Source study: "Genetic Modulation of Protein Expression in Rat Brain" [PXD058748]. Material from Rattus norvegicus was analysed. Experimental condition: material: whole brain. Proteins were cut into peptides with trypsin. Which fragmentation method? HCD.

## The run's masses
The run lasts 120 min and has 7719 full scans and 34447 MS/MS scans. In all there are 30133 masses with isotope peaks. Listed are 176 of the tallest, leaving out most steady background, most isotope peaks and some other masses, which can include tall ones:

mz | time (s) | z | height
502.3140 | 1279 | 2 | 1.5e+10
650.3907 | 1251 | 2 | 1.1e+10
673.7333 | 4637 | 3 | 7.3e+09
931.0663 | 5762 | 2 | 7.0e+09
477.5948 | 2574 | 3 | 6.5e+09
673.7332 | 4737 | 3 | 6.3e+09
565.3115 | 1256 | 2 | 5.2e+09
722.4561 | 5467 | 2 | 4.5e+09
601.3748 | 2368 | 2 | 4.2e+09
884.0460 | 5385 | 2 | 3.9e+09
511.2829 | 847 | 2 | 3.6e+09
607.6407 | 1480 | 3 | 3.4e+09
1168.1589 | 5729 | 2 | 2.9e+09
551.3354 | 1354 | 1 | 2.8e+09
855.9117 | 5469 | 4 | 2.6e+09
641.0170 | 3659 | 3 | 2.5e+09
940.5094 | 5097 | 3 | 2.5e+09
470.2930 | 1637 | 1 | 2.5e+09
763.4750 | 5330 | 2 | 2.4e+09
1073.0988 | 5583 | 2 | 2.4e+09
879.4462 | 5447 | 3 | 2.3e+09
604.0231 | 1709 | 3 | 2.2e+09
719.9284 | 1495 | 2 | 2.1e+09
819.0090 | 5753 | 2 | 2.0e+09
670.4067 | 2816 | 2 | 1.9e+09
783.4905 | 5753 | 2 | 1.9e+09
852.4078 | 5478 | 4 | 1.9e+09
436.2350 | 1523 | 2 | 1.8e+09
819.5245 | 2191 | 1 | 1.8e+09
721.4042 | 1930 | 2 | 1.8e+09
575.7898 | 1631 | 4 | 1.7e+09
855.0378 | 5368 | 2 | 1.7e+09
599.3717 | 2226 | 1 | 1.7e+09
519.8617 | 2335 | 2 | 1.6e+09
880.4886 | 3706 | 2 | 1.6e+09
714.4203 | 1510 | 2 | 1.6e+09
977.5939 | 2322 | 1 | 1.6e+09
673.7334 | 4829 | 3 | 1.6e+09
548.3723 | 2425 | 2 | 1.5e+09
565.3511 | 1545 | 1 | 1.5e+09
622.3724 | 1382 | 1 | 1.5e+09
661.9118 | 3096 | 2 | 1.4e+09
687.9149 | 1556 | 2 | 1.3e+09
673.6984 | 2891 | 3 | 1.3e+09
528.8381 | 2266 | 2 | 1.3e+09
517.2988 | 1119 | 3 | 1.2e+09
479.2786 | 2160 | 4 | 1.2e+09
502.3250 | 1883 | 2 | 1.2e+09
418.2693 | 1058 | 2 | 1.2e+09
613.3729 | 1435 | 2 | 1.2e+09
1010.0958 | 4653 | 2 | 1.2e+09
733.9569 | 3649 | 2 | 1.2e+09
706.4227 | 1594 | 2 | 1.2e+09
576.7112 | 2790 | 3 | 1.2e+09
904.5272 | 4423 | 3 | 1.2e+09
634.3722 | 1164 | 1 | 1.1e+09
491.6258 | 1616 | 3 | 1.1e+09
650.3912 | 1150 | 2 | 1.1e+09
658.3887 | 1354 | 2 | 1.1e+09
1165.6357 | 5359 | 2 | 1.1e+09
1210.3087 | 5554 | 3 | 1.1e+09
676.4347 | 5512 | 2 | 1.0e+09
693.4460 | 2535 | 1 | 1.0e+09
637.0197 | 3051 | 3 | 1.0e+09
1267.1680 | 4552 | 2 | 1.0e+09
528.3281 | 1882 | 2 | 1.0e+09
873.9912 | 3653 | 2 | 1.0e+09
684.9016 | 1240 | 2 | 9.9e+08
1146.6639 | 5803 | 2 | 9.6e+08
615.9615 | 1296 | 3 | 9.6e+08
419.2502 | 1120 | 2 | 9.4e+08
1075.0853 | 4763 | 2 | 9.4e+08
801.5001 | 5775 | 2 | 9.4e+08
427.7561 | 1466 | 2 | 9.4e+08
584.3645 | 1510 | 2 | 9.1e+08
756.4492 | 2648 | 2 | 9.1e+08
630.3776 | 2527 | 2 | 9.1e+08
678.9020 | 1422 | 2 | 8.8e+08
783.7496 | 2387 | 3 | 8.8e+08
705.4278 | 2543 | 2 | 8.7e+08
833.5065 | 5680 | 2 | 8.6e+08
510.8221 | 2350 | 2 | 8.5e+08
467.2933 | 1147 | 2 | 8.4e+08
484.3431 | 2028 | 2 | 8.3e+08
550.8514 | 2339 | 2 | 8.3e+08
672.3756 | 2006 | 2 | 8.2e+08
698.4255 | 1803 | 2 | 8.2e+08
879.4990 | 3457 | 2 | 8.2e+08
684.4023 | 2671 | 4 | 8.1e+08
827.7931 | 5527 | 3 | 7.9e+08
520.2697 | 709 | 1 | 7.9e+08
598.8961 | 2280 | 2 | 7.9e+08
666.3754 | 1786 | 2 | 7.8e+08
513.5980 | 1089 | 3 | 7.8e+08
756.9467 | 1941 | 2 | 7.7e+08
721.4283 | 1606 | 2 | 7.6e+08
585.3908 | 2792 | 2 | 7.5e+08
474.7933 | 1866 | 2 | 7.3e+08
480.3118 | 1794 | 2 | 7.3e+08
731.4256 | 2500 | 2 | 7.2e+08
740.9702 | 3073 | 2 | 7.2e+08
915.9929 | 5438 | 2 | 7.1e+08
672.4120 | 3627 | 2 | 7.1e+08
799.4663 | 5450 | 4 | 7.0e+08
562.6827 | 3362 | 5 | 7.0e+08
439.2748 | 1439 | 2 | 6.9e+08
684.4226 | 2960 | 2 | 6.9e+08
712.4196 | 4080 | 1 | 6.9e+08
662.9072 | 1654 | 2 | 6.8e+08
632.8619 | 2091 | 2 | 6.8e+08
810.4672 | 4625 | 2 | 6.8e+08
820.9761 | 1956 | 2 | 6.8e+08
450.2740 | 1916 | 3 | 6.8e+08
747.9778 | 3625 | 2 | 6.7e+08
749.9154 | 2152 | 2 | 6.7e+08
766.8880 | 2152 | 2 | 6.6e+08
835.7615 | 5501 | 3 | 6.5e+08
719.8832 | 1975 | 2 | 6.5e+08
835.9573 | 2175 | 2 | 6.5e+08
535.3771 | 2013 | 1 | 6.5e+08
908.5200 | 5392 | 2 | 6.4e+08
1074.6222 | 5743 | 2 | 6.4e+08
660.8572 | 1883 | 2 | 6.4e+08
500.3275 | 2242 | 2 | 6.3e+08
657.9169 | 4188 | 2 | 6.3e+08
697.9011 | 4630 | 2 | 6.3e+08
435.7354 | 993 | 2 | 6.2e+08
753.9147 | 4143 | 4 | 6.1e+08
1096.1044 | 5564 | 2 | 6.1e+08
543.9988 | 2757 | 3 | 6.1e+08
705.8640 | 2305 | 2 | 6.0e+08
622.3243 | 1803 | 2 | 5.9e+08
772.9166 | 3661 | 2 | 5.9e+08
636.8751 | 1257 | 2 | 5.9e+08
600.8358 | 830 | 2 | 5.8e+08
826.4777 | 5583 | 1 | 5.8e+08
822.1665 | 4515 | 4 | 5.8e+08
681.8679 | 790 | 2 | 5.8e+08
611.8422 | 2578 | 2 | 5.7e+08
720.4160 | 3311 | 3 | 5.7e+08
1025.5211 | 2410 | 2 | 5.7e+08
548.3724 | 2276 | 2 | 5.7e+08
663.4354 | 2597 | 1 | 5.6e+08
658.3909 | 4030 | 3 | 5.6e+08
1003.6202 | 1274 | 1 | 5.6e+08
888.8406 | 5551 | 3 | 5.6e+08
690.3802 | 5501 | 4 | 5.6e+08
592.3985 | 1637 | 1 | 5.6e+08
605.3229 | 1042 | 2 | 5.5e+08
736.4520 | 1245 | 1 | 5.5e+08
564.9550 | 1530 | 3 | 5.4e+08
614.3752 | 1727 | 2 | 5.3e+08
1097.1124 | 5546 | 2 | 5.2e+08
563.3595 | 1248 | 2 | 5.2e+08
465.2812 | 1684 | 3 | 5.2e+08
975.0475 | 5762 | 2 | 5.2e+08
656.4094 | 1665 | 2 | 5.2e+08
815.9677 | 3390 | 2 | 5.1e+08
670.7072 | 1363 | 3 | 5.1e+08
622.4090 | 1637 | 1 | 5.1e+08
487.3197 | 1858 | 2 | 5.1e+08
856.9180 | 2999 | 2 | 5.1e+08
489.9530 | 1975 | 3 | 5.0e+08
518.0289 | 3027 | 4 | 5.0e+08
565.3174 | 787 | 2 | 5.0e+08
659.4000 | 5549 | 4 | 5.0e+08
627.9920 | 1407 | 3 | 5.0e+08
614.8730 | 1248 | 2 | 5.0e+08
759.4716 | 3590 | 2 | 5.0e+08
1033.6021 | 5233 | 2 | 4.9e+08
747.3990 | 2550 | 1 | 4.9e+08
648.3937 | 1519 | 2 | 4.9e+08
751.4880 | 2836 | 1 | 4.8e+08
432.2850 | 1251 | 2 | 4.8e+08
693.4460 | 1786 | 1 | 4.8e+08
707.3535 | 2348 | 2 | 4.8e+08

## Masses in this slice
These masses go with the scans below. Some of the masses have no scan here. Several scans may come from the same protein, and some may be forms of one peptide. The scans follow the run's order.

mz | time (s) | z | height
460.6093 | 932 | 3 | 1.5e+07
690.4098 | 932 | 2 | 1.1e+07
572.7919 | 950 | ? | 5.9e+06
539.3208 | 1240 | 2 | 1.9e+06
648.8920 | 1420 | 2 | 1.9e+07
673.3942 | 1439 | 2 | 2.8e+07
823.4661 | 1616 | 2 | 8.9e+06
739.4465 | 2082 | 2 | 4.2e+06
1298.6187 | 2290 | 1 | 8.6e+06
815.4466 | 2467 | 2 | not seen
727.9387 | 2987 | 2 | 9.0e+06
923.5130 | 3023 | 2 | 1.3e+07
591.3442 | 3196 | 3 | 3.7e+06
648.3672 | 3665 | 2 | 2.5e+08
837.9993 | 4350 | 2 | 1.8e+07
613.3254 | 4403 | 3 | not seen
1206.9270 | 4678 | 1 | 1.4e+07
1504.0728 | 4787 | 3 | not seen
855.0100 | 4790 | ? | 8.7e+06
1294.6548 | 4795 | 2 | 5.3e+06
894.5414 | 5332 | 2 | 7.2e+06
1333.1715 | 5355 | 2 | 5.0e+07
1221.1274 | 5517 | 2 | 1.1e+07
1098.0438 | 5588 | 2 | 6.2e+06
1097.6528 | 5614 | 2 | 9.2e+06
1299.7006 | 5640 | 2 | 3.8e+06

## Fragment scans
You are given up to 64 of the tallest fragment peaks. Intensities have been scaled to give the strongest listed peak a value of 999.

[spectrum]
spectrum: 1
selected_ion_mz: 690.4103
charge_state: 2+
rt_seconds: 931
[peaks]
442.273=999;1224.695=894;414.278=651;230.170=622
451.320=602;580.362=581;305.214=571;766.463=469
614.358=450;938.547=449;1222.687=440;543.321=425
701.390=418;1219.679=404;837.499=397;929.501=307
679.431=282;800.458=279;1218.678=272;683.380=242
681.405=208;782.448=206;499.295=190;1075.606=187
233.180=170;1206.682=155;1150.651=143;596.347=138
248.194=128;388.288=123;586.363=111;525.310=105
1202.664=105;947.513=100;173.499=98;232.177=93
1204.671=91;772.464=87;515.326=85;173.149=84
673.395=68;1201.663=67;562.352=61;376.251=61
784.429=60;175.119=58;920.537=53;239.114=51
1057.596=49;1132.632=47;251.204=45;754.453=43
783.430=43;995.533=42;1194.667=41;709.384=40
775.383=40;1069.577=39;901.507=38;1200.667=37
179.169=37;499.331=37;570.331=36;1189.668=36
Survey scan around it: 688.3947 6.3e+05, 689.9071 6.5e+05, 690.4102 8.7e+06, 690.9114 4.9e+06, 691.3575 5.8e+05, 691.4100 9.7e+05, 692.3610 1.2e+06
Peptide call: [+304.2071]-HTASVEK[+304.2071] [secure, 99%]
Source protein: 3',5'-cyclic-AMP phosphodiesterase 4C (Pde4c, P14644) (or a close relative)
Ion assignments: {"cleaved tag": 305.214, "a1": 414.278, "b1": 442.273, "y1": 451.320, "a2": 515.326, "b2-H2O": 525.310, "b2": 543.321, "y2-H2O": 562.352, "y2": 580.362, "a3": 586.363, "b3-H2O": 596.347, "b3": 614.358, "a4": 673.395, "y3": 679.431, "precursor-H2O²⁺": 681.405, "b4-H2O": 683.380, "b4": 701.390, "y4": 766.463, "a5": 772.464, "b5-H2O": 782.448, "b5": 800.458, "y5": 837.499, "a6": 901.507, "y6-H2O": 920.537, "b6": 929.501, "y6": 938.547}

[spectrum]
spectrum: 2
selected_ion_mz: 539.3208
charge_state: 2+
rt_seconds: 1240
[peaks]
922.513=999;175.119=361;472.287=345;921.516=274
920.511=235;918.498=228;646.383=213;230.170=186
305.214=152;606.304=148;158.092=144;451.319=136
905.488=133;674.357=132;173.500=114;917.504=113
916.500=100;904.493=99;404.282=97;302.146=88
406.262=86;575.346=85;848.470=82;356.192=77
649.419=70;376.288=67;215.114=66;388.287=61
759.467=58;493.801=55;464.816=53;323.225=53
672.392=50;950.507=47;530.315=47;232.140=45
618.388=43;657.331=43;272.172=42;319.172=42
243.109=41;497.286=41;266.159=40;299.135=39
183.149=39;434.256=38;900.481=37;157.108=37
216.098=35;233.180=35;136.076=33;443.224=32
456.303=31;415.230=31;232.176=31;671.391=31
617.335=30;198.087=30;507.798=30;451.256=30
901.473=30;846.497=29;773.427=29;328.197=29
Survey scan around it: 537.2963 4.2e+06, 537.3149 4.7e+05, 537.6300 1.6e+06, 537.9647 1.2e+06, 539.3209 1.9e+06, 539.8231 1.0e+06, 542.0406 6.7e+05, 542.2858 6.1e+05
Peptide call: [+304.2071]-VGGGALSGR [secure, 99%]
Source protein: Adenylate cyclase type 1 (Adcy1, A0ABK0LB28)
Ion assignments: {"y1-H2O": 157.108, "y1-NH3": 158.092, "y1": 175.119, "y2-NH3": 215.114, "y2": 232.140, "int. GGGA": 243.109, "y3-NH3": 302.146, "cleaved tag": 305.214, "y3": 319.172, "a1": 376.288, "b1": 404.282, "y4-NH3": 415.230, "precursor-H2O²⁺": 530.315, "b4": 575.346, "y7": 617.335, "a5": 618.388, "b5": 646.383, "y8-NH3": 657.331, "y8": 674.357, "b6": 759.467, "b7": 846.497}

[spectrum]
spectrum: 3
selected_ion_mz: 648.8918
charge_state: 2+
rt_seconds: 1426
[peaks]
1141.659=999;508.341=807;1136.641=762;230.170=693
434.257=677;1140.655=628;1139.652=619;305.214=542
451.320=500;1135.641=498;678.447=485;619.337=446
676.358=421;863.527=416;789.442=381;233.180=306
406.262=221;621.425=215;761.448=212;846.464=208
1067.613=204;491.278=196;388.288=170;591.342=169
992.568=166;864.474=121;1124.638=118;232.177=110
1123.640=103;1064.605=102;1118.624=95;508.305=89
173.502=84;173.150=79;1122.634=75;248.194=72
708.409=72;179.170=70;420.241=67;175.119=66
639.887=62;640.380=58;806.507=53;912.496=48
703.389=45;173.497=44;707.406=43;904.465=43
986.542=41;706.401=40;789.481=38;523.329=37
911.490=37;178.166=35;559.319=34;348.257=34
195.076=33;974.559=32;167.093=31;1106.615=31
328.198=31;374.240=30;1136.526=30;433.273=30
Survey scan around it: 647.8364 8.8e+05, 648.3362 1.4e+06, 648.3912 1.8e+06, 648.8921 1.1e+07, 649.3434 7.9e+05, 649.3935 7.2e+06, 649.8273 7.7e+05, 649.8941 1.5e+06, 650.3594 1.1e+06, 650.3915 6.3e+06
Peptide call: [+304.2071]-EGQGLGK[+304.2071] [secure, 99%]
Source protein: Splicing factor 45 (Rbm17, Q6AY02)
Ion assignments: {"cleaved tag": 305.214, "a1": 406.262, "b1": 434.257, "y1": 451.320, "b2": 491.278, "y2": 508.341, "a3": 591.342, "b3": 619.337, "y3": 621.425, "precursor-H2O²⁺": 639.887, "precursor-NH3²⁺": 640.380, "b4": 676.358, "y4": 678.447, "a5": 761.448, "b5": 789.442, "y5-NH3": 789.481, "y5": 806.507, "b6": 846.464, "y6": 863.527}

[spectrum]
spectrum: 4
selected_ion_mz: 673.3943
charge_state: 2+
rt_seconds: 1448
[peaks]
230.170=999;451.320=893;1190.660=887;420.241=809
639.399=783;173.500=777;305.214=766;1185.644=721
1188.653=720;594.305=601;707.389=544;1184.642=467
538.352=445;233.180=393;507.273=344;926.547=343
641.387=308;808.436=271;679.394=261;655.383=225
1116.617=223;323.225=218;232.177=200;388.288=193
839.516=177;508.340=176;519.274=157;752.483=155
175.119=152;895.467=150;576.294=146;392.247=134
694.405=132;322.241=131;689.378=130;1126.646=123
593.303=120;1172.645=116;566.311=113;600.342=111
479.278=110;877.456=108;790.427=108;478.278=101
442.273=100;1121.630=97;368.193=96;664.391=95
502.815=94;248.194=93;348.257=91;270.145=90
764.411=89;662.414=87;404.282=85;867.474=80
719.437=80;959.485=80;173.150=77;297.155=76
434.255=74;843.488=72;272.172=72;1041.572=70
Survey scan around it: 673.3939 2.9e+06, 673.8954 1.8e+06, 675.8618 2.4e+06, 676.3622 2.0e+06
Peptide call: [+304.2071]-DSSLTSK[+304.2071] [probable, 85%]; [+304.2071]-DSSITSK[+304.2071] [outside chance, 15%]
Mass alone cannot separate the I and L versions.
Source protein: Inactive tyrosine-protein kinase PEAK1 (Peak1, D4A563)
Ion assignments, assuming the first: {"cleaved tag": 305.214, "a1": 392.247, "b1": 420.241, "y1": 451.320, "a2": 479.278, "b2": 507.273, "y2": 538.352, "a3": 566.311, "b3-H2O": 576.294, "b3": 594.305, "y3": 639.399, "precursor-H2O²⁺": 664.391, "a4": 679.394, "b4-H2O": 689.378, "b4": 707.389, "y4": 752.483, "b5-H2O": 790.427, "b5": 808.436, "y5": 839.516, "a6": 867.474, "b6-H2O": 877.456, "b6": 895.467, "y6": 926.547}

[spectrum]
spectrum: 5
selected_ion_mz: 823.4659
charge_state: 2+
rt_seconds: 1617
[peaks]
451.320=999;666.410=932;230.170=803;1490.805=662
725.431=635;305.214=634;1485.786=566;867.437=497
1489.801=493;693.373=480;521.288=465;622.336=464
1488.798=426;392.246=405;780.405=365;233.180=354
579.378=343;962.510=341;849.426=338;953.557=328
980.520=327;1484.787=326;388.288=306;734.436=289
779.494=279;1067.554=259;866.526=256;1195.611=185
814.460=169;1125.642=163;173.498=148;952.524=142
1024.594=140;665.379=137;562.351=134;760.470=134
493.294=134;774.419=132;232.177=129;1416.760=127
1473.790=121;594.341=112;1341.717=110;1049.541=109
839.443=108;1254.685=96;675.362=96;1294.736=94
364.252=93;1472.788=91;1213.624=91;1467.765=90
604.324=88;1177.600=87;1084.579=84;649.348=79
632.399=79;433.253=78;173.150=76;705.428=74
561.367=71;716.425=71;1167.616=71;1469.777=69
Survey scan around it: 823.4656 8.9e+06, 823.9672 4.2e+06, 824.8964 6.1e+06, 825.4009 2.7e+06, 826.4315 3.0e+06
Peptide call: [+304.2071]-SETASSLSQK[+304.2071] [secure, 99%]
Source protein: Inactive tyrosine-protein kinase PEAK1 (Peak1, D4A563)
Ion assignments: {"cleaved tag": 305.214, "a1": 364.252, "b1": 392.246, "y1": 451.320, "a2": 493.294, "b2": 521.288, "y2-H2O": 561.367, "y2-NH3": 562.351, "y2": 579.378, "a3": 594.341, "b3-H2O": 604.324, "b3": 622.336, "a4": 665.379, "y3": 666.410, "b4-H2O": 675.362, "b4": 693.373, "y4": 779.494, "b5": 780.405, "precursor-H2O²⁺": 814.460, "a6": 839.443, "b6-H2O": 849.426, "y5": 866.526, "b6": 867.437, "a7": 952.524, "y6": 953.557, "b7-H2O": 962.510, "b7": 980.520, "y7": 1024.594, "b8-H2O": 1049.541, "b8": 1067.554, "y8": 1125.642, "a9": 1167.616, "b9-H2O": 1177.600, "b9": 1195.611, "y9": 1254.685}

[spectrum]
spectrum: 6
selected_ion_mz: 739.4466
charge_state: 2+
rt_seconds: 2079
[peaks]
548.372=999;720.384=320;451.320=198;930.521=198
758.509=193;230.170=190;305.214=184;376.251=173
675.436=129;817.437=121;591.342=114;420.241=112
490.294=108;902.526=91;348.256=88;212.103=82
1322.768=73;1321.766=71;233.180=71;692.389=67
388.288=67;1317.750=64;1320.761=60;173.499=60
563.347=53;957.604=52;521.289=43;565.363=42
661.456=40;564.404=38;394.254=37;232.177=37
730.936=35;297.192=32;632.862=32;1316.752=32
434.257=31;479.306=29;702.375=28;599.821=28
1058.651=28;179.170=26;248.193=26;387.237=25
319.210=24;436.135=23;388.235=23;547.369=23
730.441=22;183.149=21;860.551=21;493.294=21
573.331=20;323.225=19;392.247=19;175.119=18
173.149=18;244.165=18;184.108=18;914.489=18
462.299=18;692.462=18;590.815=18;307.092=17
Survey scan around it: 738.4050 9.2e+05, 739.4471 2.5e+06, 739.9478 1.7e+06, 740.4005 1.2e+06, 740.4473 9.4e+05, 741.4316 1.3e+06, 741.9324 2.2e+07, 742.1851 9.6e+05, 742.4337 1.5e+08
Peptide call: [+304.2071]-ANTEPIPK[+304.2071] [secure, 99%]
Source protein: Inactive tyrosine-protein kinase PEAK1 (Peak1, D4A563)
Ion assignments: {"cleaved tag": 305.214, "a1": 348.256, "b1": 376.251, "y1": 451.320, "a2": 462.299, "b2": 490.294, "y2": 548.372, "a3": 563.347, "b3-H2O": 573.331, "b3": 591.342, "y3": 661.456, "a4": 692.389, "b4-H2O": 702.375, "b4": 720.384, "precursor-H2O²⁺": 730.441, "precursor-NH3²⁺": 730.936, "y4": 758.509, "b5": 817.437, "a6": 902.526, "b6": 930.521}

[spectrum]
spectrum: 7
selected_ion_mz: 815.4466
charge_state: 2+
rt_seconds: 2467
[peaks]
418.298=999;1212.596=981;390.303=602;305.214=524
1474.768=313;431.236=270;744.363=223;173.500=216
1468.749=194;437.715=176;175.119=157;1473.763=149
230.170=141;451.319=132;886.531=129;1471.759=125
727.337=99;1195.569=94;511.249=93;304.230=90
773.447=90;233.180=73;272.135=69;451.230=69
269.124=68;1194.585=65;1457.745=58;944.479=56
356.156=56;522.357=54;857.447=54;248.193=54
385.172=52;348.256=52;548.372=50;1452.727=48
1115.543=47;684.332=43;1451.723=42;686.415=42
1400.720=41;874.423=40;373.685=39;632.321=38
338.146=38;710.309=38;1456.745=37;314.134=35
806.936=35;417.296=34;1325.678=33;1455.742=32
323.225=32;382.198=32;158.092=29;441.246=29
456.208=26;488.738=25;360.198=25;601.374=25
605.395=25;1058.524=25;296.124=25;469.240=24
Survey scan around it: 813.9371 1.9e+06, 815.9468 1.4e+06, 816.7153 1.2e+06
Peptide call: [+304.2071]-LPGNSLPSEAANR [secure, 99%]
Source protein: Trafficking protein particle complex subunit 9 (Trappc9, E9PU02)
Ion assignments: {"y1-NH3": 158.092, "y1": 175.119, "int. PGN": 269.124, "y2-NH3": 272.135, "int. PSE-H2O": 296.124, "cleaved tag": 305.214, "int. PSE": 314.134, "int. PGNS": 356.156, "y3": 360.198, "int. PSEA": 385.172, "a1": 390.303, "b1": 418.298, "y4": 431.236, "int. PSEAA": 456.208, "int. PGNSL": 469.240, "b4": 686.415, "y7-NH3": 727.337, "y7": 744.363, "b5": 773.447, "precursor-NH3²⁺": 806.936, "y8": 857.447, "b6": 886.531, "y9": 944.479, "y10": 1058.524, "y11": 1115.543, "y12-H2O": 1194.585, "y12-NH3": 1195.569, "y12": 1212.596}

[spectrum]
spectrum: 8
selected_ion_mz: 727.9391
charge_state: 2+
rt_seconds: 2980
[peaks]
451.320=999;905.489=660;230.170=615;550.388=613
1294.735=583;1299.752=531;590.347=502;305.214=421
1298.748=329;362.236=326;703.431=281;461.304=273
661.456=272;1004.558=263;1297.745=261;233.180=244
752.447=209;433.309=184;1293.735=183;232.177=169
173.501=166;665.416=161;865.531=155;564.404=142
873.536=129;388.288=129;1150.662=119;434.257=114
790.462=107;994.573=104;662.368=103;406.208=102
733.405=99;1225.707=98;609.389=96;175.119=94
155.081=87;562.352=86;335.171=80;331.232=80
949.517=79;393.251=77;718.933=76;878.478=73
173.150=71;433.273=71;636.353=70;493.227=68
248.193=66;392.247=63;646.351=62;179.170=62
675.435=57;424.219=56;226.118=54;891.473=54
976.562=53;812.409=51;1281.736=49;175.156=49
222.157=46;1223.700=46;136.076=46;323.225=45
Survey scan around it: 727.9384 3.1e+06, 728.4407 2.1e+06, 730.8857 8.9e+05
Peptide call: [+304.2071]-GVELSDVK[+304.2071] [secure, 99%]
Source protein: Complement component C9 (C9, Q62930)
Ion assignments: {"cleaved tag": 305.214, "b1": 362.236, "y5²⁺": 433.273, "a2": 433.309, "y1": 451.320, "b2": 461.304, "y2": 550.388, "a3": 562.352, "b3": 590.347, "y3": 665.416, "a4": 675.435, "b4": 703.431, "precursor-H2O²⁺": 718.933, "y4": 752.447, "b5": 790.462, "y5": 865.531, "b6": 905.489, "y6-H2O": 976.562, "y6": 994.573, "b7": 1004.558}

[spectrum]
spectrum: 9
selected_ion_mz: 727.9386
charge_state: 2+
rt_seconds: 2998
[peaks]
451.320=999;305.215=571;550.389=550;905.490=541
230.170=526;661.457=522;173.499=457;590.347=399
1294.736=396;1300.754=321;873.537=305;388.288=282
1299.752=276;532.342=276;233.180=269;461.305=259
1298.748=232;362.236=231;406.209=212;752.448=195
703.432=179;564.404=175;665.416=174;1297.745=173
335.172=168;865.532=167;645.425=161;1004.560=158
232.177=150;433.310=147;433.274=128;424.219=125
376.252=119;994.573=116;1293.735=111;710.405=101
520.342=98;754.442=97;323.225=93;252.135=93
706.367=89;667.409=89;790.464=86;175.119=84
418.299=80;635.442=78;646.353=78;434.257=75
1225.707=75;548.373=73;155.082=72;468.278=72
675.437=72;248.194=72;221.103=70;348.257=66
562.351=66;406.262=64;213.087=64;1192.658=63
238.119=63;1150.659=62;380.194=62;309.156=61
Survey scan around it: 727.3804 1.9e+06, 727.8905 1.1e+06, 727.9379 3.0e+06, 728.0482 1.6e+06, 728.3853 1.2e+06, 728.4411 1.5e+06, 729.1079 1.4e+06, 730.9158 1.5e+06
The same precursor as scan 8 and at about the same time. Shared peaks include that scan's b7, y1, y2, y3, y4, y5, y5²⁺ and y6.
Peptide call: [+304.2071]-GVELSDVK[+304.2071] [secure, 99%]
Source protein: Complement component C9 (C9, Q62930)
Ion assignments: {"cleaved tag": 305.215, "b1": 362.236, "y5²⁺": 433.274, "a2": 433.310, "y1": 451.320, "b2": 461.305, "y2": 550.389, "a3": 562.351, "b3": 590.347, "y3": 665.416, "a4": 675.437, "b4": 703.432, "y4": 752.448, "b5": 790.464, "y5": 865.532, "b6": 905.490, "y6": 994.573, "b7": 1004.560}

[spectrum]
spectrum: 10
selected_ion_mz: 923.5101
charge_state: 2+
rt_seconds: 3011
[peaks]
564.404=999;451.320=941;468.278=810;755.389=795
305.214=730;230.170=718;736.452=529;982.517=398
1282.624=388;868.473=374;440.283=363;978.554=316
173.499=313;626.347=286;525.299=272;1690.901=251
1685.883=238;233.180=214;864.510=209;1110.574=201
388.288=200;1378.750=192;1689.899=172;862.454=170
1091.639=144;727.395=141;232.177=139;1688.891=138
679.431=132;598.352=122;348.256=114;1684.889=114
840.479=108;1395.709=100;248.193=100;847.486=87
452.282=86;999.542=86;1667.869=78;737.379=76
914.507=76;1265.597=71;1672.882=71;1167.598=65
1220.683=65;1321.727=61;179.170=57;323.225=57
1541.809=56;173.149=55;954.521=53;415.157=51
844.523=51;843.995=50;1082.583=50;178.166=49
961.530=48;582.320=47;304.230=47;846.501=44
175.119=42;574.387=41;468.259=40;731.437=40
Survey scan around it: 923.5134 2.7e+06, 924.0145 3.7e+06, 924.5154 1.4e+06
Peptide call: [+304.2071]-YGTELNQGDLK[+304.2071] [secure, 99%]
Source protein: Striatin-3 (Strn3, P58405)
Ion assignments: {"cleaved tag": 305.214, "int. NQGD": 415.157, "a1": 440.283, "y1": 451.320, "b1": 468.278, "b2": 525.299, "y2": 564.404, "a3": 598.352, "b3": 626.347, "y3": 679.431, "a4": 727.395, "y4": 736.452, "b4-H2O": 737.379, "b4": 755.389, "a5": 840.479, "y5-H2O": 846.501, "y5-NH3": 847.486, "y5": 864.510, "b5": 868.473, "precursor-H2O²⁺": 914.507, "a6": 954.521, "y6-NH3": 961.530, "y6": 978.554, "b6": 982.517, "a7": 1082.583, "y7": 1091.639, "b7": 1110.574, "b8": 1167.598, "y8": 1220.683, "b9-NH3": 1265.597, "b9": 1282.624, "y9": 1321.727, "y10": 1378.750, "b10": 1395.709}

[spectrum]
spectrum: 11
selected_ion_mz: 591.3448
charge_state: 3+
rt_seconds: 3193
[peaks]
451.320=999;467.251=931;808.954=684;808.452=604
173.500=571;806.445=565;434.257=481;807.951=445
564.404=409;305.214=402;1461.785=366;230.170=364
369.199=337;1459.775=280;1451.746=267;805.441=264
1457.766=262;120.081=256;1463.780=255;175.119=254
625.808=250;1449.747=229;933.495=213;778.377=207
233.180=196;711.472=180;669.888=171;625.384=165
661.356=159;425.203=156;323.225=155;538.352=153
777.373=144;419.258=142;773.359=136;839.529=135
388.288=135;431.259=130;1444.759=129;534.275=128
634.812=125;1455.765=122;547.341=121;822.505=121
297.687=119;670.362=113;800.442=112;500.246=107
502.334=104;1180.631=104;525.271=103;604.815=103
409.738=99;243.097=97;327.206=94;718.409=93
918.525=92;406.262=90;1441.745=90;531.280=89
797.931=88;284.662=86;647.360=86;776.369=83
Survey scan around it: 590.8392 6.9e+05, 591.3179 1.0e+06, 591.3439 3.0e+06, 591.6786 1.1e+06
Peptide call: [+304.2071]-ELRDDQFLK[+304.2071] [secure, 99%]
Source protein: SPT6 homolog, histone chaperone and transcription elongation factor (Supt6h, F1LR36)
Ion assignments: {"F immonium": 120.081, "cleaved tag": 305.214, "a1": 406.262, "b4²⁺": 409.738, "b1": 434.257, "y1": 451.320, "b5²⁺": 467.251, "int. LRDD": 500.246, "b6²⁺": 531.280, "b2": 547.341, "y2": 564.404, "b7²⁺": 604.815, "b8²⁺": 661.356, "y8²⁺": 669.888, "y3": 711.472, "y4-NH3": 822.505, "y4": 839.529, "b5": 933.495}

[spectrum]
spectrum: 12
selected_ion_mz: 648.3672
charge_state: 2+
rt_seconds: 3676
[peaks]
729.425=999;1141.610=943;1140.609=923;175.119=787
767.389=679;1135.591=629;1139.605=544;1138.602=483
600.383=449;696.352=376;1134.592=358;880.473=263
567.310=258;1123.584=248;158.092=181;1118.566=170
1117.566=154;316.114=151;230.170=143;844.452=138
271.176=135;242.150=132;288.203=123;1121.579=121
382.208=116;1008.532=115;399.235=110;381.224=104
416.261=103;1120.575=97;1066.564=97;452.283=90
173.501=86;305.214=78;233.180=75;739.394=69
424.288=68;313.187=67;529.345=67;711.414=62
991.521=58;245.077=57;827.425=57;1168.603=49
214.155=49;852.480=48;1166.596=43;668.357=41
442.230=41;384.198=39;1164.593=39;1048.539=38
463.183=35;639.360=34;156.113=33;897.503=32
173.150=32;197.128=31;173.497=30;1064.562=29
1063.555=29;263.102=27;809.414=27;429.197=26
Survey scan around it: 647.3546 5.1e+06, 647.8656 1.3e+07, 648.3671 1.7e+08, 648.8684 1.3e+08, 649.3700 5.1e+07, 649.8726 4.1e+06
Peptide call: [+304.2071]-FDEAIQLR [secure, 99%]
Source protein: ATP-dependent 6-phosphofructokinase, liver type (Pfkl, P30835)
Ion assignments: {"y1-NH3": 158.092, "y1": 175.119, "int. IQ-CO": 214.155, "int. IQ": 242.150, "int. DE": 245.077, "y2-NH3": 271.176, "y2": 288.203, "cleaved tag": 305.214, "int. AIQ": 313.187, "int. DEA": 316.114, "y3-NH3": 399.235, "y3": 416.261, "a1": 424.288, "int. DEAI": 429.197, "int. EAIQ": 442.230, "b1": 452.283, "y4": 529.345, "b2": 567.310, "y5": 600.383, "precursor-H2O²⁺": 639.360, "a3": 668.357, "b3": 696.352, "y6-H2O": 711.414, "y6": 729.425, "a4": 739.394, "b4": 767.389, "y7-NH3": 827.425, "y7": 844.452, "a5": 852.480, "b5": 880.473, "b6": 1008.532}

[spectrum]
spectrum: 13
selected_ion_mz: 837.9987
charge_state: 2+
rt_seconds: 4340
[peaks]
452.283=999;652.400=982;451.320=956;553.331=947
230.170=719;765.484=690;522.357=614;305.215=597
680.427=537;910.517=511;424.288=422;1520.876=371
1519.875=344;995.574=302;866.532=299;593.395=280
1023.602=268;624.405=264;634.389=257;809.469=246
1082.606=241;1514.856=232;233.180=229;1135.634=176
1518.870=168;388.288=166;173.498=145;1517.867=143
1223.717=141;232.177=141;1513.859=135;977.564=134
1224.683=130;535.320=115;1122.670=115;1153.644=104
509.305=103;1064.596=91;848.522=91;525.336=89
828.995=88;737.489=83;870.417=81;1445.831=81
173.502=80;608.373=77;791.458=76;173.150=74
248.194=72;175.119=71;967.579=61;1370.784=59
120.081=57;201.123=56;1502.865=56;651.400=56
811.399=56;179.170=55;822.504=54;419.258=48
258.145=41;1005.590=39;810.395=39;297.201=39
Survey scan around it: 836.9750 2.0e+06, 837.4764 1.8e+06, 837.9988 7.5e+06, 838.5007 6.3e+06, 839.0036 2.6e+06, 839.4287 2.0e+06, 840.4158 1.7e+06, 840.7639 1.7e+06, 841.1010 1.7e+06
Peptide call: [+304.2071]-FTVLTESAAK[+304.2071] [secure, 99%]
Source protein: Neurofilament light polypeptide (Nefl, P19527)
Ion assignments: {"F immonium": 120.081, "int. TV": 201.123, "cleaved tag": 305.215, "a1": 424.288, "y1": 451.320, "b1": 452.283, "y2": 522.357, "a2": 525.336, "b2-H2O": 535.320, "b2": 553.331, "y3": 593.395, "a3": 624.405, "b3-H2O": 634.389, "b3": 652.400, "y4": 680.427, "a4": 737.489, "b4": 765.484, "y5-H2O": 791.458, "y5": 809.469, "precursor-H2O²⁺": 828.995, "b5-H2O": 848.522, "b5": 866.532, "y6": 910.517, "a6": 967.579, "b6-H2O": 977.564, "b6": 995.574, "y7-H2O": 1005.590, "y7": 1023.602, "b7-H2O": 1064.596, "b7": 1082.606, "y8": 1122.670, "b8-H2O": 1135.634, "b8": 1153.644, "y9": 1223.717, "b9": 1224.683}

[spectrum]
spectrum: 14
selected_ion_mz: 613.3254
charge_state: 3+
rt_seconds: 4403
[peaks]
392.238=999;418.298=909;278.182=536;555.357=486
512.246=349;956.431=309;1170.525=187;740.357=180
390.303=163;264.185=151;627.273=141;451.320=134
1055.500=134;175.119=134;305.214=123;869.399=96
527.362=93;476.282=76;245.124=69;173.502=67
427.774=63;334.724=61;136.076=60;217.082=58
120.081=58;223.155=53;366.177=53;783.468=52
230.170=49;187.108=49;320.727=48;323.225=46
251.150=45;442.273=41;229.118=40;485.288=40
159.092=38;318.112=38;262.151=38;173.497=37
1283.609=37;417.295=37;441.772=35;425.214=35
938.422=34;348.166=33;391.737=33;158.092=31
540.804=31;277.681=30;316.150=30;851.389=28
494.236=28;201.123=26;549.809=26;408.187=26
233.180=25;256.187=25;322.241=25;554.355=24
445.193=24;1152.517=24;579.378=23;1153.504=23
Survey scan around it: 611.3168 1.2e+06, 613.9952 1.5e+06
Peptide call: [+304.2071]-IHIDVSELDSYSR [secure, 99%]
Source protein: Gamma-aminobutyric acid receptor subunit gamma-3 (Gabrg3, P28473)
Ion assignments: {"Y immonium": 136.076, "y1-NH3": 158.092, "y1": 175.119, "int. VS": 187.108, "int. ID-CO": 201.123, "int. SE": 217.082, "int. HI-CO": 223.155, "int. ID": 229.118, "y2-NH3": 245.124, "int. HI": 251.150, "y2": 262.151, "b2²⁺": 278.182, "cleaved tag": 305.214, "int. VSE": 316.150, "b3²⁺": 334.724, "int. HID": 366.177, "a1": 390.303, "b4²⁺": 392.238, "y3-NH3": 408.187, "b1": 418.298, "y3": 425.214, "b5²⁺": 441.772, "int. SELD": 445.193, "b6-H2O²⁺": 476.282, "b6²⁺": 485.288, "y4-H2O": 494.236, "y4": 512.246, "a2": 527.362, "b7-H2O²⁺": 540.804, "b7²⁺": 549.809, "b2": 555.357, "y5": 627.273, "y6": 740.357, "b4": 783.468, "y7-H2O": 851.389, "y7": 869.399, "y8-H2O": 938.422, "y8": 956.431, "y9": 1055.500, "y10-H2O": 1152.517, "y10-NH3": 1153.504, "y10": 1170.525, "y11": 1283.609}

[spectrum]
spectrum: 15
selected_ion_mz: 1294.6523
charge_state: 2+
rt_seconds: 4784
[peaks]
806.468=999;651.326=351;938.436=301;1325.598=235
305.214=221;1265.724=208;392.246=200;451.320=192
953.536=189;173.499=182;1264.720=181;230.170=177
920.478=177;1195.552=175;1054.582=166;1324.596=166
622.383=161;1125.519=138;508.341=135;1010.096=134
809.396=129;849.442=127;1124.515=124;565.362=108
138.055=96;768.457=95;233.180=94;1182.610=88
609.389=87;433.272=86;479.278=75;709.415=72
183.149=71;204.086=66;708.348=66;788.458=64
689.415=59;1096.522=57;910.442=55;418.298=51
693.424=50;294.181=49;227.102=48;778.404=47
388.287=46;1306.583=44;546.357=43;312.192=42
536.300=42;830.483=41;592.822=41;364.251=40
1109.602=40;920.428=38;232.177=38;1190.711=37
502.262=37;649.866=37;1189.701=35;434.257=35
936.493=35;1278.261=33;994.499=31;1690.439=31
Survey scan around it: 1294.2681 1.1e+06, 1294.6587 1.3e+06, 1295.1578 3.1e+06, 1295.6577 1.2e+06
Peptide call: [+304.2071]-SSGDGTEWAEPITFPSGGGK[+304.2071] [probable, 90%]
Source protein: a variant or close relative of Striatin-3 (Strn3, P58405)
Ion assignments: {"int. EP": 227.102, "int. PIT-H2O": 294.181, "cleaved tag": 305.214, "int. PIT": 312.192, "a1": 364.251, "b1": 392.246, "y1": 451.320, "b2": 479.278, "y2": 508.341, "b3": 536.300, "y3": 565.362, "y4": 622.383, "b4": 651.326, "b5": 708.348, "y5": 709.415, "y6-H2O": 788.458, "y6": 806.468, "b6": 809.396, "a7": 910.442, "b7-H2O": 920.428, "b7": 938.436, "y7": 953.536, "y8": 1054.582, "a8": 1096.522, "b8": 1124.515, "b8 isotope": 1125.519, "b9": 1195.552, "y10": 1264.720, "y10 isotope": 1265.724, "b10-H2O": 1306.583, "b10": 1324.596, "b10 isotope": 1325.598}

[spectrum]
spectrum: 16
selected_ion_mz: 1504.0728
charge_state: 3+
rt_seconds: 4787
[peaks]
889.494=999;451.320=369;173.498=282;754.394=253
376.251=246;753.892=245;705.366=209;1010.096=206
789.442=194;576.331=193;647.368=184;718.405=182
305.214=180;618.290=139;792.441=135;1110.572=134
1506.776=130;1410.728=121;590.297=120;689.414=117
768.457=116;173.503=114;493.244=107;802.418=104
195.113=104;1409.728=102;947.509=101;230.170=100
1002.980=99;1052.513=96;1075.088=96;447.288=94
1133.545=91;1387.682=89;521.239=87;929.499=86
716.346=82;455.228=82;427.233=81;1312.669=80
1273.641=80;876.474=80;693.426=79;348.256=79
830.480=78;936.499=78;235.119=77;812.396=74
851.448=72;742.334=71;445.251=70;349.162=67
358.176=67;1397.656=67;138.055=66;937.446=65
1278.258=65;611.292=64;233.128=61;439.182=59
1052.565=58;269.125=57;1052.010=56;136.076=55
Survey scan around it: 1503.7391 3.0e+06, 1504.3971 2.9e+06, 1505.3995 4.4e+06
Peptide call: [+304.2071]-AAEAAASAYYNPGNPHNVYMPTSQPPPPPYYPPEDK[+304.2071] [secure, 99%]
Source protein: WW domain-binding protein 2 (Wbp2, Q8R478)
Ion assignments: {"Y immonium": 136.076, "int. PP": 195.113, "int. PH": 235.119, "int. NPG": 269.125, "cleaved tag": 305.214, "a1": 348.256, "int. NPH": 349.162, "int. PPY": 358.176, "b1": 376.251, "int. PPED": 439.182, "y5²⁺": 445.251, "b2": 447.288, "y1": 451.320, "int. PPPY": 455.228, "int. PPYY": 521.239, "b3": 576.331, "int. PHNVY": 611.292, "int. PPPYY": 618.290, "b4": 647.368, "y9²⁺": 705.366, "b5": 718.405, "int. PHNVYM": 742.334, "y10²⁺": 753.892, "y10²⁺ isotope": 754.394, "b6": 789.442, "y4": 792.441, "y11²⁺": 802.418, "b7": 876.474, "y5": 889.494, "b8-H2O": 929.499, "b8": 947.509, "b18²⁺": 1052.010, "b18²⁺ isotope": 1052.513, "y6": 1052.565, "b9": 1110.572, "b19²⁺": 1133.545, "b10": 1273.641, "y8": 1312.669, "b11": 1387.682, "y9": 1409.728, "y9 isotope": 1410.728, "y10": 1506.776}

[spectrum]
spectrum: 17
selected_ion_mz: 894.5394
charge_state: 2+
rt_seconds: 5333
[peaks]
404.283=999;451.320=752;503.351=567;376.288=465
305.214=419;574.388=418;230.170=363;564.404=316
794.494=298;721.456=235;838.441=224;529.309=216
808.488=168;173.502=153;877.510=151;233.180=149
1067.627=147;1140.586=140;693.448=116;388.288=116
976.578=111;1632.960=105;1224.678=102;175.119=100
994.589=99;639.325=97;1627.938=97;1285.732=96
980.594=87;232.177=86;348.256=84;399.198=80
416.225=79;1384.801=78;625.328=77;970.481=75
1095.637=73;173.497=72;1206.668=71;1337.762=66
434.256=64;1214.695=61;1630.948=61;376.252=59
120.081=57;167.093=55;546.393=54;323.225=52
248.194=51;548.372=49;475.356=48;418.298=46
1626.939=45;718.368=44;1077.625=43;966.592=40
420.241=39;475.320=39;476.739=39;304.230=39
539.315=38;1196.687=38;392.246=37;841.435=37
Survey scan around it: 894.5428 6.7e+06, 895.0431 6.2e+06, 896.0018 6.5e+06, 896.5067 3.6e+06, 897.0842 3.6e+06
Peptide call: [+304.2071]-VVAFSSVTELK[+304.2071] [secure, 99%]
Source protein: ATP-dependent 6-phosphofructokinase, liver type (Pfkl, P30835)
Ion assignments: {"F immonium": 120.081, "cleaved tag": 305.214, "a1": 376.288, "b1": 404.283, "y1": 451.320, "a2": 475.356, "b2": 503.351, "a3": 546.393, "y2": 564.404, "b3": 574.388, "y3": 693.448, "b4": 721.456, "y4": 794.494, "b5": 808.488, "b6-H2O": 877.510, "a7": 966.592, "b7-H2O": 976.578, "y6": 980.594, "b7": 994.589, "y7": 1067.627, "b8-H2O": 1077.625, "b8": 1095.637, "y8-H2O": 1196.687, "b9-H2O": 1206.668, "y8": 1214.695, "b9": 1224.678, "y9": 1285.732, "b10": 1337.762, "y10": 1384.801}

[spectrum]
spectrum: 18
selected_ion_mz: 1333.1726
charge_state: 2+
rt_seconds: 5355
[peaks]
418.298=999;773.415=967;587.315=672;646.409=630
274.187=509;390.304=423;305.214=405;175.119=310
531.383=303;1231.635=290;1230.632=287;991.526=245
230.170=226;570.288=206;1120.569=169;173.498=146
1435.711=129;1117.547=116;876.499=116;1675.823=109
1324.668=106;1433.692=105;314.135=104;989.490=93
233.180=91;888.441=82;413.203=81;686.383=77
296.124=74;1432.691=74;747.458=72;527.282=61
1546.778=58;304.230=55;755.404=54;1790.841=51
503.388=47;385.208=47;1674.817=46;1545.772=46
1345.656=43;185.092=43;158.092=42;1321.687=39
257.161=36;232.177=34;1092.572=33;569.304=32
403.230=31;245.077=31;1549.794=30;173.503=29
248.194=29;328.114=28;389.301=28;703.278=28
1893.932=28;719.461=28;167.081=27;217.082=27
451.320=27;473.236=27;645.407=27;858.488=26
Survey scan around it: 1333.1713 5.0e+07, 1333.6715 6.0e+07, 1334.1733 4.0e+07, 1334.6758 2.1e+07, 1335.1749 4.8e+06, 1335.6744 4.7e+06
Peptide call: [+304.2071]-LLDTEDELSDIQTDSVPSEVR [secure, 99%]
Source protein: Phosphodiesterase (Pde1a, A0A8I5Y792)
Ion assignments: {"y1-NH3": 158.092, "int. PS-H2O": 167.081, "y1": 175.119, "int. PS": 185.092, "int. DT": 217.082, "int. ED": 245.077, "y2-NH3": 257.161, "y2": 274.187, "int. PSE-H2O": 296.124, "cleaved tag": 305.214, "int. PSE": 314.135, "a1": 390.304, "y3": 403.230, "int. VPSE": 413.203, "b1": 418.298, "y4-NH3": 473.236, "a2": 503.388, "b2": 531.383, "y5-H2O": 569.304, "y5-NH3": 570.288, "y5": 587.315, "b3": 646.409, "y6": 686.383, "a4": 719.461, "b4": 747.458, "y7-H2O": 755.404, "y7": 773.415, "b5-H2O": 858.488, "b5": 876.499, "y8": 888.441, "y9": 989.490, "b6": 991.526, "a7": 1092.572, "y10": 1117.547, "b7": 1120.569, "y11": 1230.632, "y11 isotope": 1231.635, "precursor-NH3²⁺": 1324.668, "y12": 1345.656, "y13": 1432.691, "y13 isotope": 1433.692, "b10": 1435.711, "y14": 1545.772, "y14 isotope": 1546.778, "y15": 1674.817}

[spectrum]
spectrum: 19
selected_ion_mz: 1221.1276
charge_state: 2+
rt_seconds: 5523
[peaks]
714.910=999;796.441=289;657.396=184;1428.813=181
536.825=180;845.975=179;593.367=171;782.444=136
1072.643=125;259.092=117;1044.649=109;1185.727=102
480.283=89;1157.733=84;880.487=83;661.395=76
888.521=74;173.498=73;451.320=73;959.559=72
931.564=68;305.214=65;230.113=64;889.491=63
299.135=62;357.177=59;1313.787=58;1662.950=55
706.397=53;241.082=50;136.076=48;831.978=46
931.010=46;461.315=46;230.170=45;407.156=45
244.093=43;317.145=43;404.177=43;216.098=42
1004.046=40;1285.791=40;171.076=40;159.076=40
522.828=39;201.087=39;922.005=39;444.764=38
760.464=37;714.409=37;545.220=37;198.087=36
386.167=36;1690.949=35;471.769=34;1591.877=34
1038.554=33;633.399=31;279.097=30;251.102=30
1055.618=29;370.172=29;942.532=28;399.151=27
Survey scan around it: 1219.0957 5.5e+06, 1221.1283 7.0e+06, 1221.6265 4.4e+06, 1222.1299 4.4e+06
Peptide call: [+304.2071]-RAEVQALLQDYVSTQSAEE [secure, 99%]
Source protein: Alanyl-tRNA editing protein Aarsd1 (Aarsd1, Q5XI97)
Ion assignments: {"Y immonium": 136.076, "int. SA": 159.076, "int. QS-H2O": 198.087, "int. AE": 201.087, "int. QS": 216.098, "int. TQ": 230.113, "int. QD": 244.093, "int. DY-CO": 251.102, "y2-H2O": 259.092, "int. DY": 279.097, "int. STQ-H2O": 299.135, "cleaved tag": 305.214, "int. STQ": 317.145, "int. EVQ": 357.177, "int. STQS": 404.177, "int. QDY": 407.156, "b1": 461.315, "y5-H2O": 545.220, "a3": 633.399, "b9²⁺": 657.396, "b3": 661.395, "b10-NH3²⁺": 706.397, "b10²⁺": 714.910, "b4": 760.464, "b11²⁺": 796.441, "b12²⁺": 845.975, "b13-H2O²⁺": 880.487, "b5": 888.521, "b13²⁺": 889.491, "b14-H2O²⁺": 931.010, "a6": 931.564, "b6-NH3": 942.532, "b6": 959.559, "b15²⁺": 1004.046, "b16-H2O²⁺": 1038.554, "a7": 1044.649, "b7-NH3": 1055.618, "b7": 1072.643, "a8": 1157.733, "b8": 1185.727, "a9": 1285.791, "b9": 1313.787, "b10": 1428.813, "b11": 1591.877, "a12": 1662.950, "b12": 1690.949}

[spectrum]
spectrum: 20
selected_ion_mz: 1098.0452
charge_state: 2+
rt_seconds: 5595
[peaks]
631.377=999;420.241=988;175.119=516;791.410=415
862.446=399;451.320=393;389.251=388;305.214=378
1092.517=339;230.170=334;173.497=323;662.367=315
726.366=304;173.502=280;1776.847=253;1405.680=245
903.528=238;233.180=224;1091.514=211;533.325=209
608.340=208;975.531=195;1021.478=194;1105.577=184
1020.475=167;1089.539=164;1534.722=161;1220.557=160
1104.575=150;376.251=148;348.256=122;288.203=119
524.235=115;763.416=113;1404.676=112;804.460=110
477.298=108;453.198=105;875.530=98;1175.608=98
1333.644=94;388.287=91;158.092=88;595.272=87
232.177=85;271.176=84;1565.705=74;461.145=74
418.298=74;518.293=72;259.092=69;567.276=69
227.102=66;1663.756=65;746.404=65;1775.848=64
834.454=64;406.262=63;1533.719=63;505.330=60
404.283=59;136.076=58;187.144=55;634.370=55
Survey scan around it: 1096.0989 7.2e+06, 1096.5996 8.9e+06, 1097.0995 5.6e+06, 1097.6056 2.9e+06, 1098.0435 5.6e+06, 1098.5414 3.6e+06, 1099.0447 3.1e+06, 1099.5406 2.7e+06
Peptide call: [+304.2071]-DLEEALEAGGC[+57.0215]DLETLR [secure, 99%]
Source protein: TBC1 domain family member 23 (Tbc1d23, D4AAH9)
Ion assignments: {"y1-NH3": 158.092, "y1": 175.119, "int. EE": 259.092, "y2-NH3": 271.176, "y2": 288.203, "cleaved tag": 305.214, "y3": 389.251, "b1": 420.241, "a2": 505.330, "y4": 518.293, "b2": 533.325, "y5": 631.377, "a3": 634.370, "b3": 662.367, "y6": 746.404, "a4": 763.416, "b4": 791.410, "a5": 834.454, "b5": 862.446, "b6": 975.531, "y9": 1020.475, "y9 isotope": 1021.478, "precursor-NH3²⁺": 1089.539, "y10": 1091.514, "b7": 1104.575, "b7 isotope": 1105.577, "b8": 1175.608, "y11": 1220.557, "y12": 1333.644, "y13": 1404.676, "y14": 1533.719, "y16": 1775.848}

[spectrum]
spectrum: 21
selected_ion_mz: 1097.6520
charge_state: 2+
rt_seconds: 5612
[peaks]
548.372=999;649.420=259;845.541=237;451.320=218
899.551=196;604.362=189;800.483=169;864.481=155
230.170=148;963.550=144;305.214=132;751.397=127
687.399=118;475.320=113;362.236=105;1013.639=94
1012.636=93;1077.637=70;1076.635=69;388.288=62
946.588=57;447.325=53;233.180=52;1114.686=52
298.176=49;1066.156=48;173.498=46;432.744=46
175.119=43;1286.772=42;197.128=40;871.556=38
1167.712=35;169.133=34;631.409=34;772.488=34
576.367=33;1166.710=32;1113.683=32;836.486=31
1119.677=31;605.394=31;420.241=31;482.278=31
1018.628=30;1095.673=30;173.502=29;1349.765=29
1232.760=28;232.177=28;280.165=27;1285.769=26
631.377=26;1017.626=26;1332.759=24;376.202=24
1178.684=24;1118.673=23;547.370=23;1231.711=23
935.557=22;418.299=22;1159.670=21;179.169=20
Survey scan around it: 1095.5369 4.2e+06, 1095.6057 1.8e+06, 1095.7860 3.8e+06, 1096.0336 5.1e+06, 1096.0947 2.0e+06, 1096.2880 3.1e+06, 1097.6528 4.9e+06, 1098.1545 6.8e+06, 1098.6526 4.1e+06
Peptide call: [+304.2071]-GLEM[+15.9949]LVLTATPVTPK[+304.2071] [secure, 99%]
Source protein: F-box protein 41 (Fbxo41, A0A0G2K9A9)
Ion assignments: {"int. PV-CO": 169.133, "int. PV": 197.128, "int. TPV-H2O": 280.165, "int. TPV": 298.176, "cleaved tag": 305.214, "b1": 362.236, "a2": 447.325, "y1": 451.320, "b2": 475.320, "y2": 548.372, "a3": 576.367, "b3": 604.362, "y3-H2O": 631.409, "y3": 649.420, "b4-CH4SO": 687.399, "b4": 751.397, "b5-CH4SO": 800.483, "a5": 836.486, "y5": 845.541, "b5": 864.481, "b6-CH4SO": 899.551, "a6": 935.557, "y6": 946.588, "b6": 963.550, "b7-CH4SO": 1012.636, "b7-CH4SO isotope": 1013.639, "y7": 1017.626, "y7 isotope": 1018.628, "b7": 1076.635, "b7 isotope": 1077.637, "b8-CH4SO": 1113.683, "y8": 1118.673, "y8 isotope": 1119.677, "b8-H2O": 1159.670, "b10-CH4SO": 1285.769, "b10-CH4SO isotope": 1286.772, "b10": 1349.765}

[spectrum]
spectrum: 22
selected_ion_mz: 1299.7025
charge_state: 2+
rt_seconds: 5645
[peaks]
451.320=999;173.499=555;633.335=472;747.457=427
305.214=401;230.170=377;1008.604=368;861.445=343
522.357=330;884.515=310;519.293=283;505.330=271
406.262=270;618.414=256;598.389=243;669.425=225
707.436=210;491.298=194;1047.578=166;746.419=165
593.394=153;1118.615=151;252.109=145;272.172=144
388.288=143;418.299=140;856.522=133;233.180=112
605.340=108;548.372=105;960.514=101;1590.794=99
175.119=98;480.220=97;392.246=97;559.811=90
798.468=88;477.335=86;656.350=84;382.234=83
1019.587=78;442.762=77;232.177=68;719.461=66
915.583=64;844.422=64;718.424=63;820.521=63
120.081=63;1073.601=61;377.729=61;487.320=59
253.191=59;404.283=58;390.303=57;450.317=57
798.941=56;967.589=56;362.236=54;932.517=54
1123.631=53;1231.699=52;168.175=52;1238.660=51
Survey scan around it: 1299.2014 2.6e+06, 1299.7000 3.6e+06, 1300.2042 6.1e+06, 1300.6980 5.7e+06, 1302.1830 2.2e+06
Peptide call: [+304.2071]-TVLEHYALEDDPLEAFK[+304.2071] [secure, 99%]
Source protein: Mitochondrial import inner membrane translocase subunit TIM50 (Timm50, D3ZJX5)
Ion assignments: {"F immonium": 120.081, "cleaved tag": 305.214, "b1": 406.262, "y1": 451.320, "a2": 477.335, "b2-H2O": 487.320, "b2": 505.330, "y2": 598.389, "b3": 618.414, "y3": 669.425, "a4": 719.461, "b4": 747.457, "y4": 798.468, "b12²⁺": 844.422, "a5": 856.522, "b5": 884.515, "y6": 1008.604, "a6": 1019.587, "b6": 1047.578, "b7": 1118.615, "y7": 1123.631, "b8": 1231.699, "y8": 1238.660, "b11": 1590.794}

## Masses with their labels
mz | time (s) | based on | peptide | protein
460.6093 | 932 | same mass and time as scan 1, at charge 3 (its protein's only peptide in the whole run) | [+304.2071]-HTASVEK[+304.2071] | Pde4c (or a close relative) (rests on one peptide)
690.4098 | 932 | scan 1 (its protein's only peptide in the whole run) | [+304.2071]-HTASVEK[+304.2071] | Pde4c (or a close relative) (rests on one peptide)
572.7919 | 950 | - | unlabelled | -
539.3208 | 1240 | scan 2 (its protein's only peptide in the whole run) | [+304.2071]-VGGGALSGR | Adcy1 (rests on one peptide)
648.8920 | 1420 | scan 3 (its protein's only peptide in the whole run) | [+304.2071]-EGQGLGK[+304.2071] | Rbm17 (rests on one peptide)
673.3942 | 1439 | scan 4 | [+304.2071]-DSSLTSK[+304.2071] | Peak1
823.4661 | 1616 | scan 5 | [+304.2071]-SETASSLSQK[+304.2071] | Peak1
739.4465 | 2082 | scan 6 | [+304.2071]-ANTEPIPK[+304.2071] | Peak1
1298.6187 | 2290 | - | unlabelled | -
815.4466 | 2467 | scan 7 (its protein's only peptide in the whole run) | [+304.2071]-LPGNSLPSEAANR | Trappc9 (rests on one peptide)
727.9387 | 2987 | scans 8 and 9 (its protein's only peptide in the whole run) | [+304.2071]-GVELSDVK[+304.2071] | C9 (rests on one peptide)
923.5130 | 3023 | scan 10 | [+304.2071]-YGTELNQGDLK[+304.2071] | Strn3
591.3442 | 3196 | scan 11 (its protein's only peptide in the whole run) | [+304.2071]-ELRDDQFLK[+304.2071] | Supt6h (rests on one peptide)
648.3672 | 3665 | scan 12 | [+304.2071]-FDEAIQLR | Pfkl
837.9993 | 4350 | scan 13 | [+304.2071]-FTVLTESAAK[+304.2071] | Nefl
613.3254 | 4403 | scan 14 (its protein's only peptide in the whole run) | [+304.2071]-IHIDVSELDSYSR | Gabrg3 (rests on one peptide)
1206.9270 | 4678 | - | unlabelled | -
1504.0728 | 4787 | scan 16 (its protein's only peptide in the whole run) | [+304.2071]-AAEAAASAYYNPGNPHNVYMPTSQPPPPPYYPPEDK[+304.2071] | Wbp2 (rests on one peptide)
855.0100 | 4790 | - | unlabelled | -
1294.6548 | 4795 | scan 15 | [+304.2071]-SSGDGTEWAEPITFPSGGGK[+304.2071] | a variant or close relative of Strn3
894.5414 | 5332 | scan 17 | [+304.2071]-VVAFSSVTELK[+304.2071] | Pfkl
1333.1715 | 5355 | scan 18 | [+304.2071]-LLDTEDELSDIQTDSVPSEVR | Pde1a
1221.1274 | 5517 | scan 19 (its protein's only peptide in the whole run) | [+304.2071]-RAEVQALLQDYVSTQSAEE | Aarsd1 (rests on one peptide)
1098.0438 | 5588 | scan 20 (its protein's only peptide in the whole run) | [+304.2071]-DLEEALEAGGC[+57.0215]DLETLR | Tbc1d23 (rests on one peptide)
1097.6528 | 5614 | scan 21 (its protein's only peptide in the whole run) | [+304.2071]-GLEM[+15.9949]LVLTATPVTPK[+304.2071] | Fbxo41 (rests on one peptide)
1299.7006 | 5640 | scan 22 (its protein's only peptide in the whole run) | [+304.2071]-TVLEHYALEDDPLEAFK[+304.2071] | Timm50 (rests on one peptide)

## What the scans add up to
- Scans 4, 5 and 6: 3 peptides of Inactive tyrosine-protein kinase PEAK1 (Peak1, D4A563). These scans cover residues 354-363, 398-404 and 1150-1157 of its 1733 residues.
- Scans 10 and 15: 2 peptides of Striatin-3 (Strn3, P58405) or of its close relatives.
- Scans 12 and 17: 2 peptides of ATP-dependent 6-phosphofructokinase, liver type (Pfkl, P30835). These scans cover residues 367-374 and 716-726 of its 780 residues.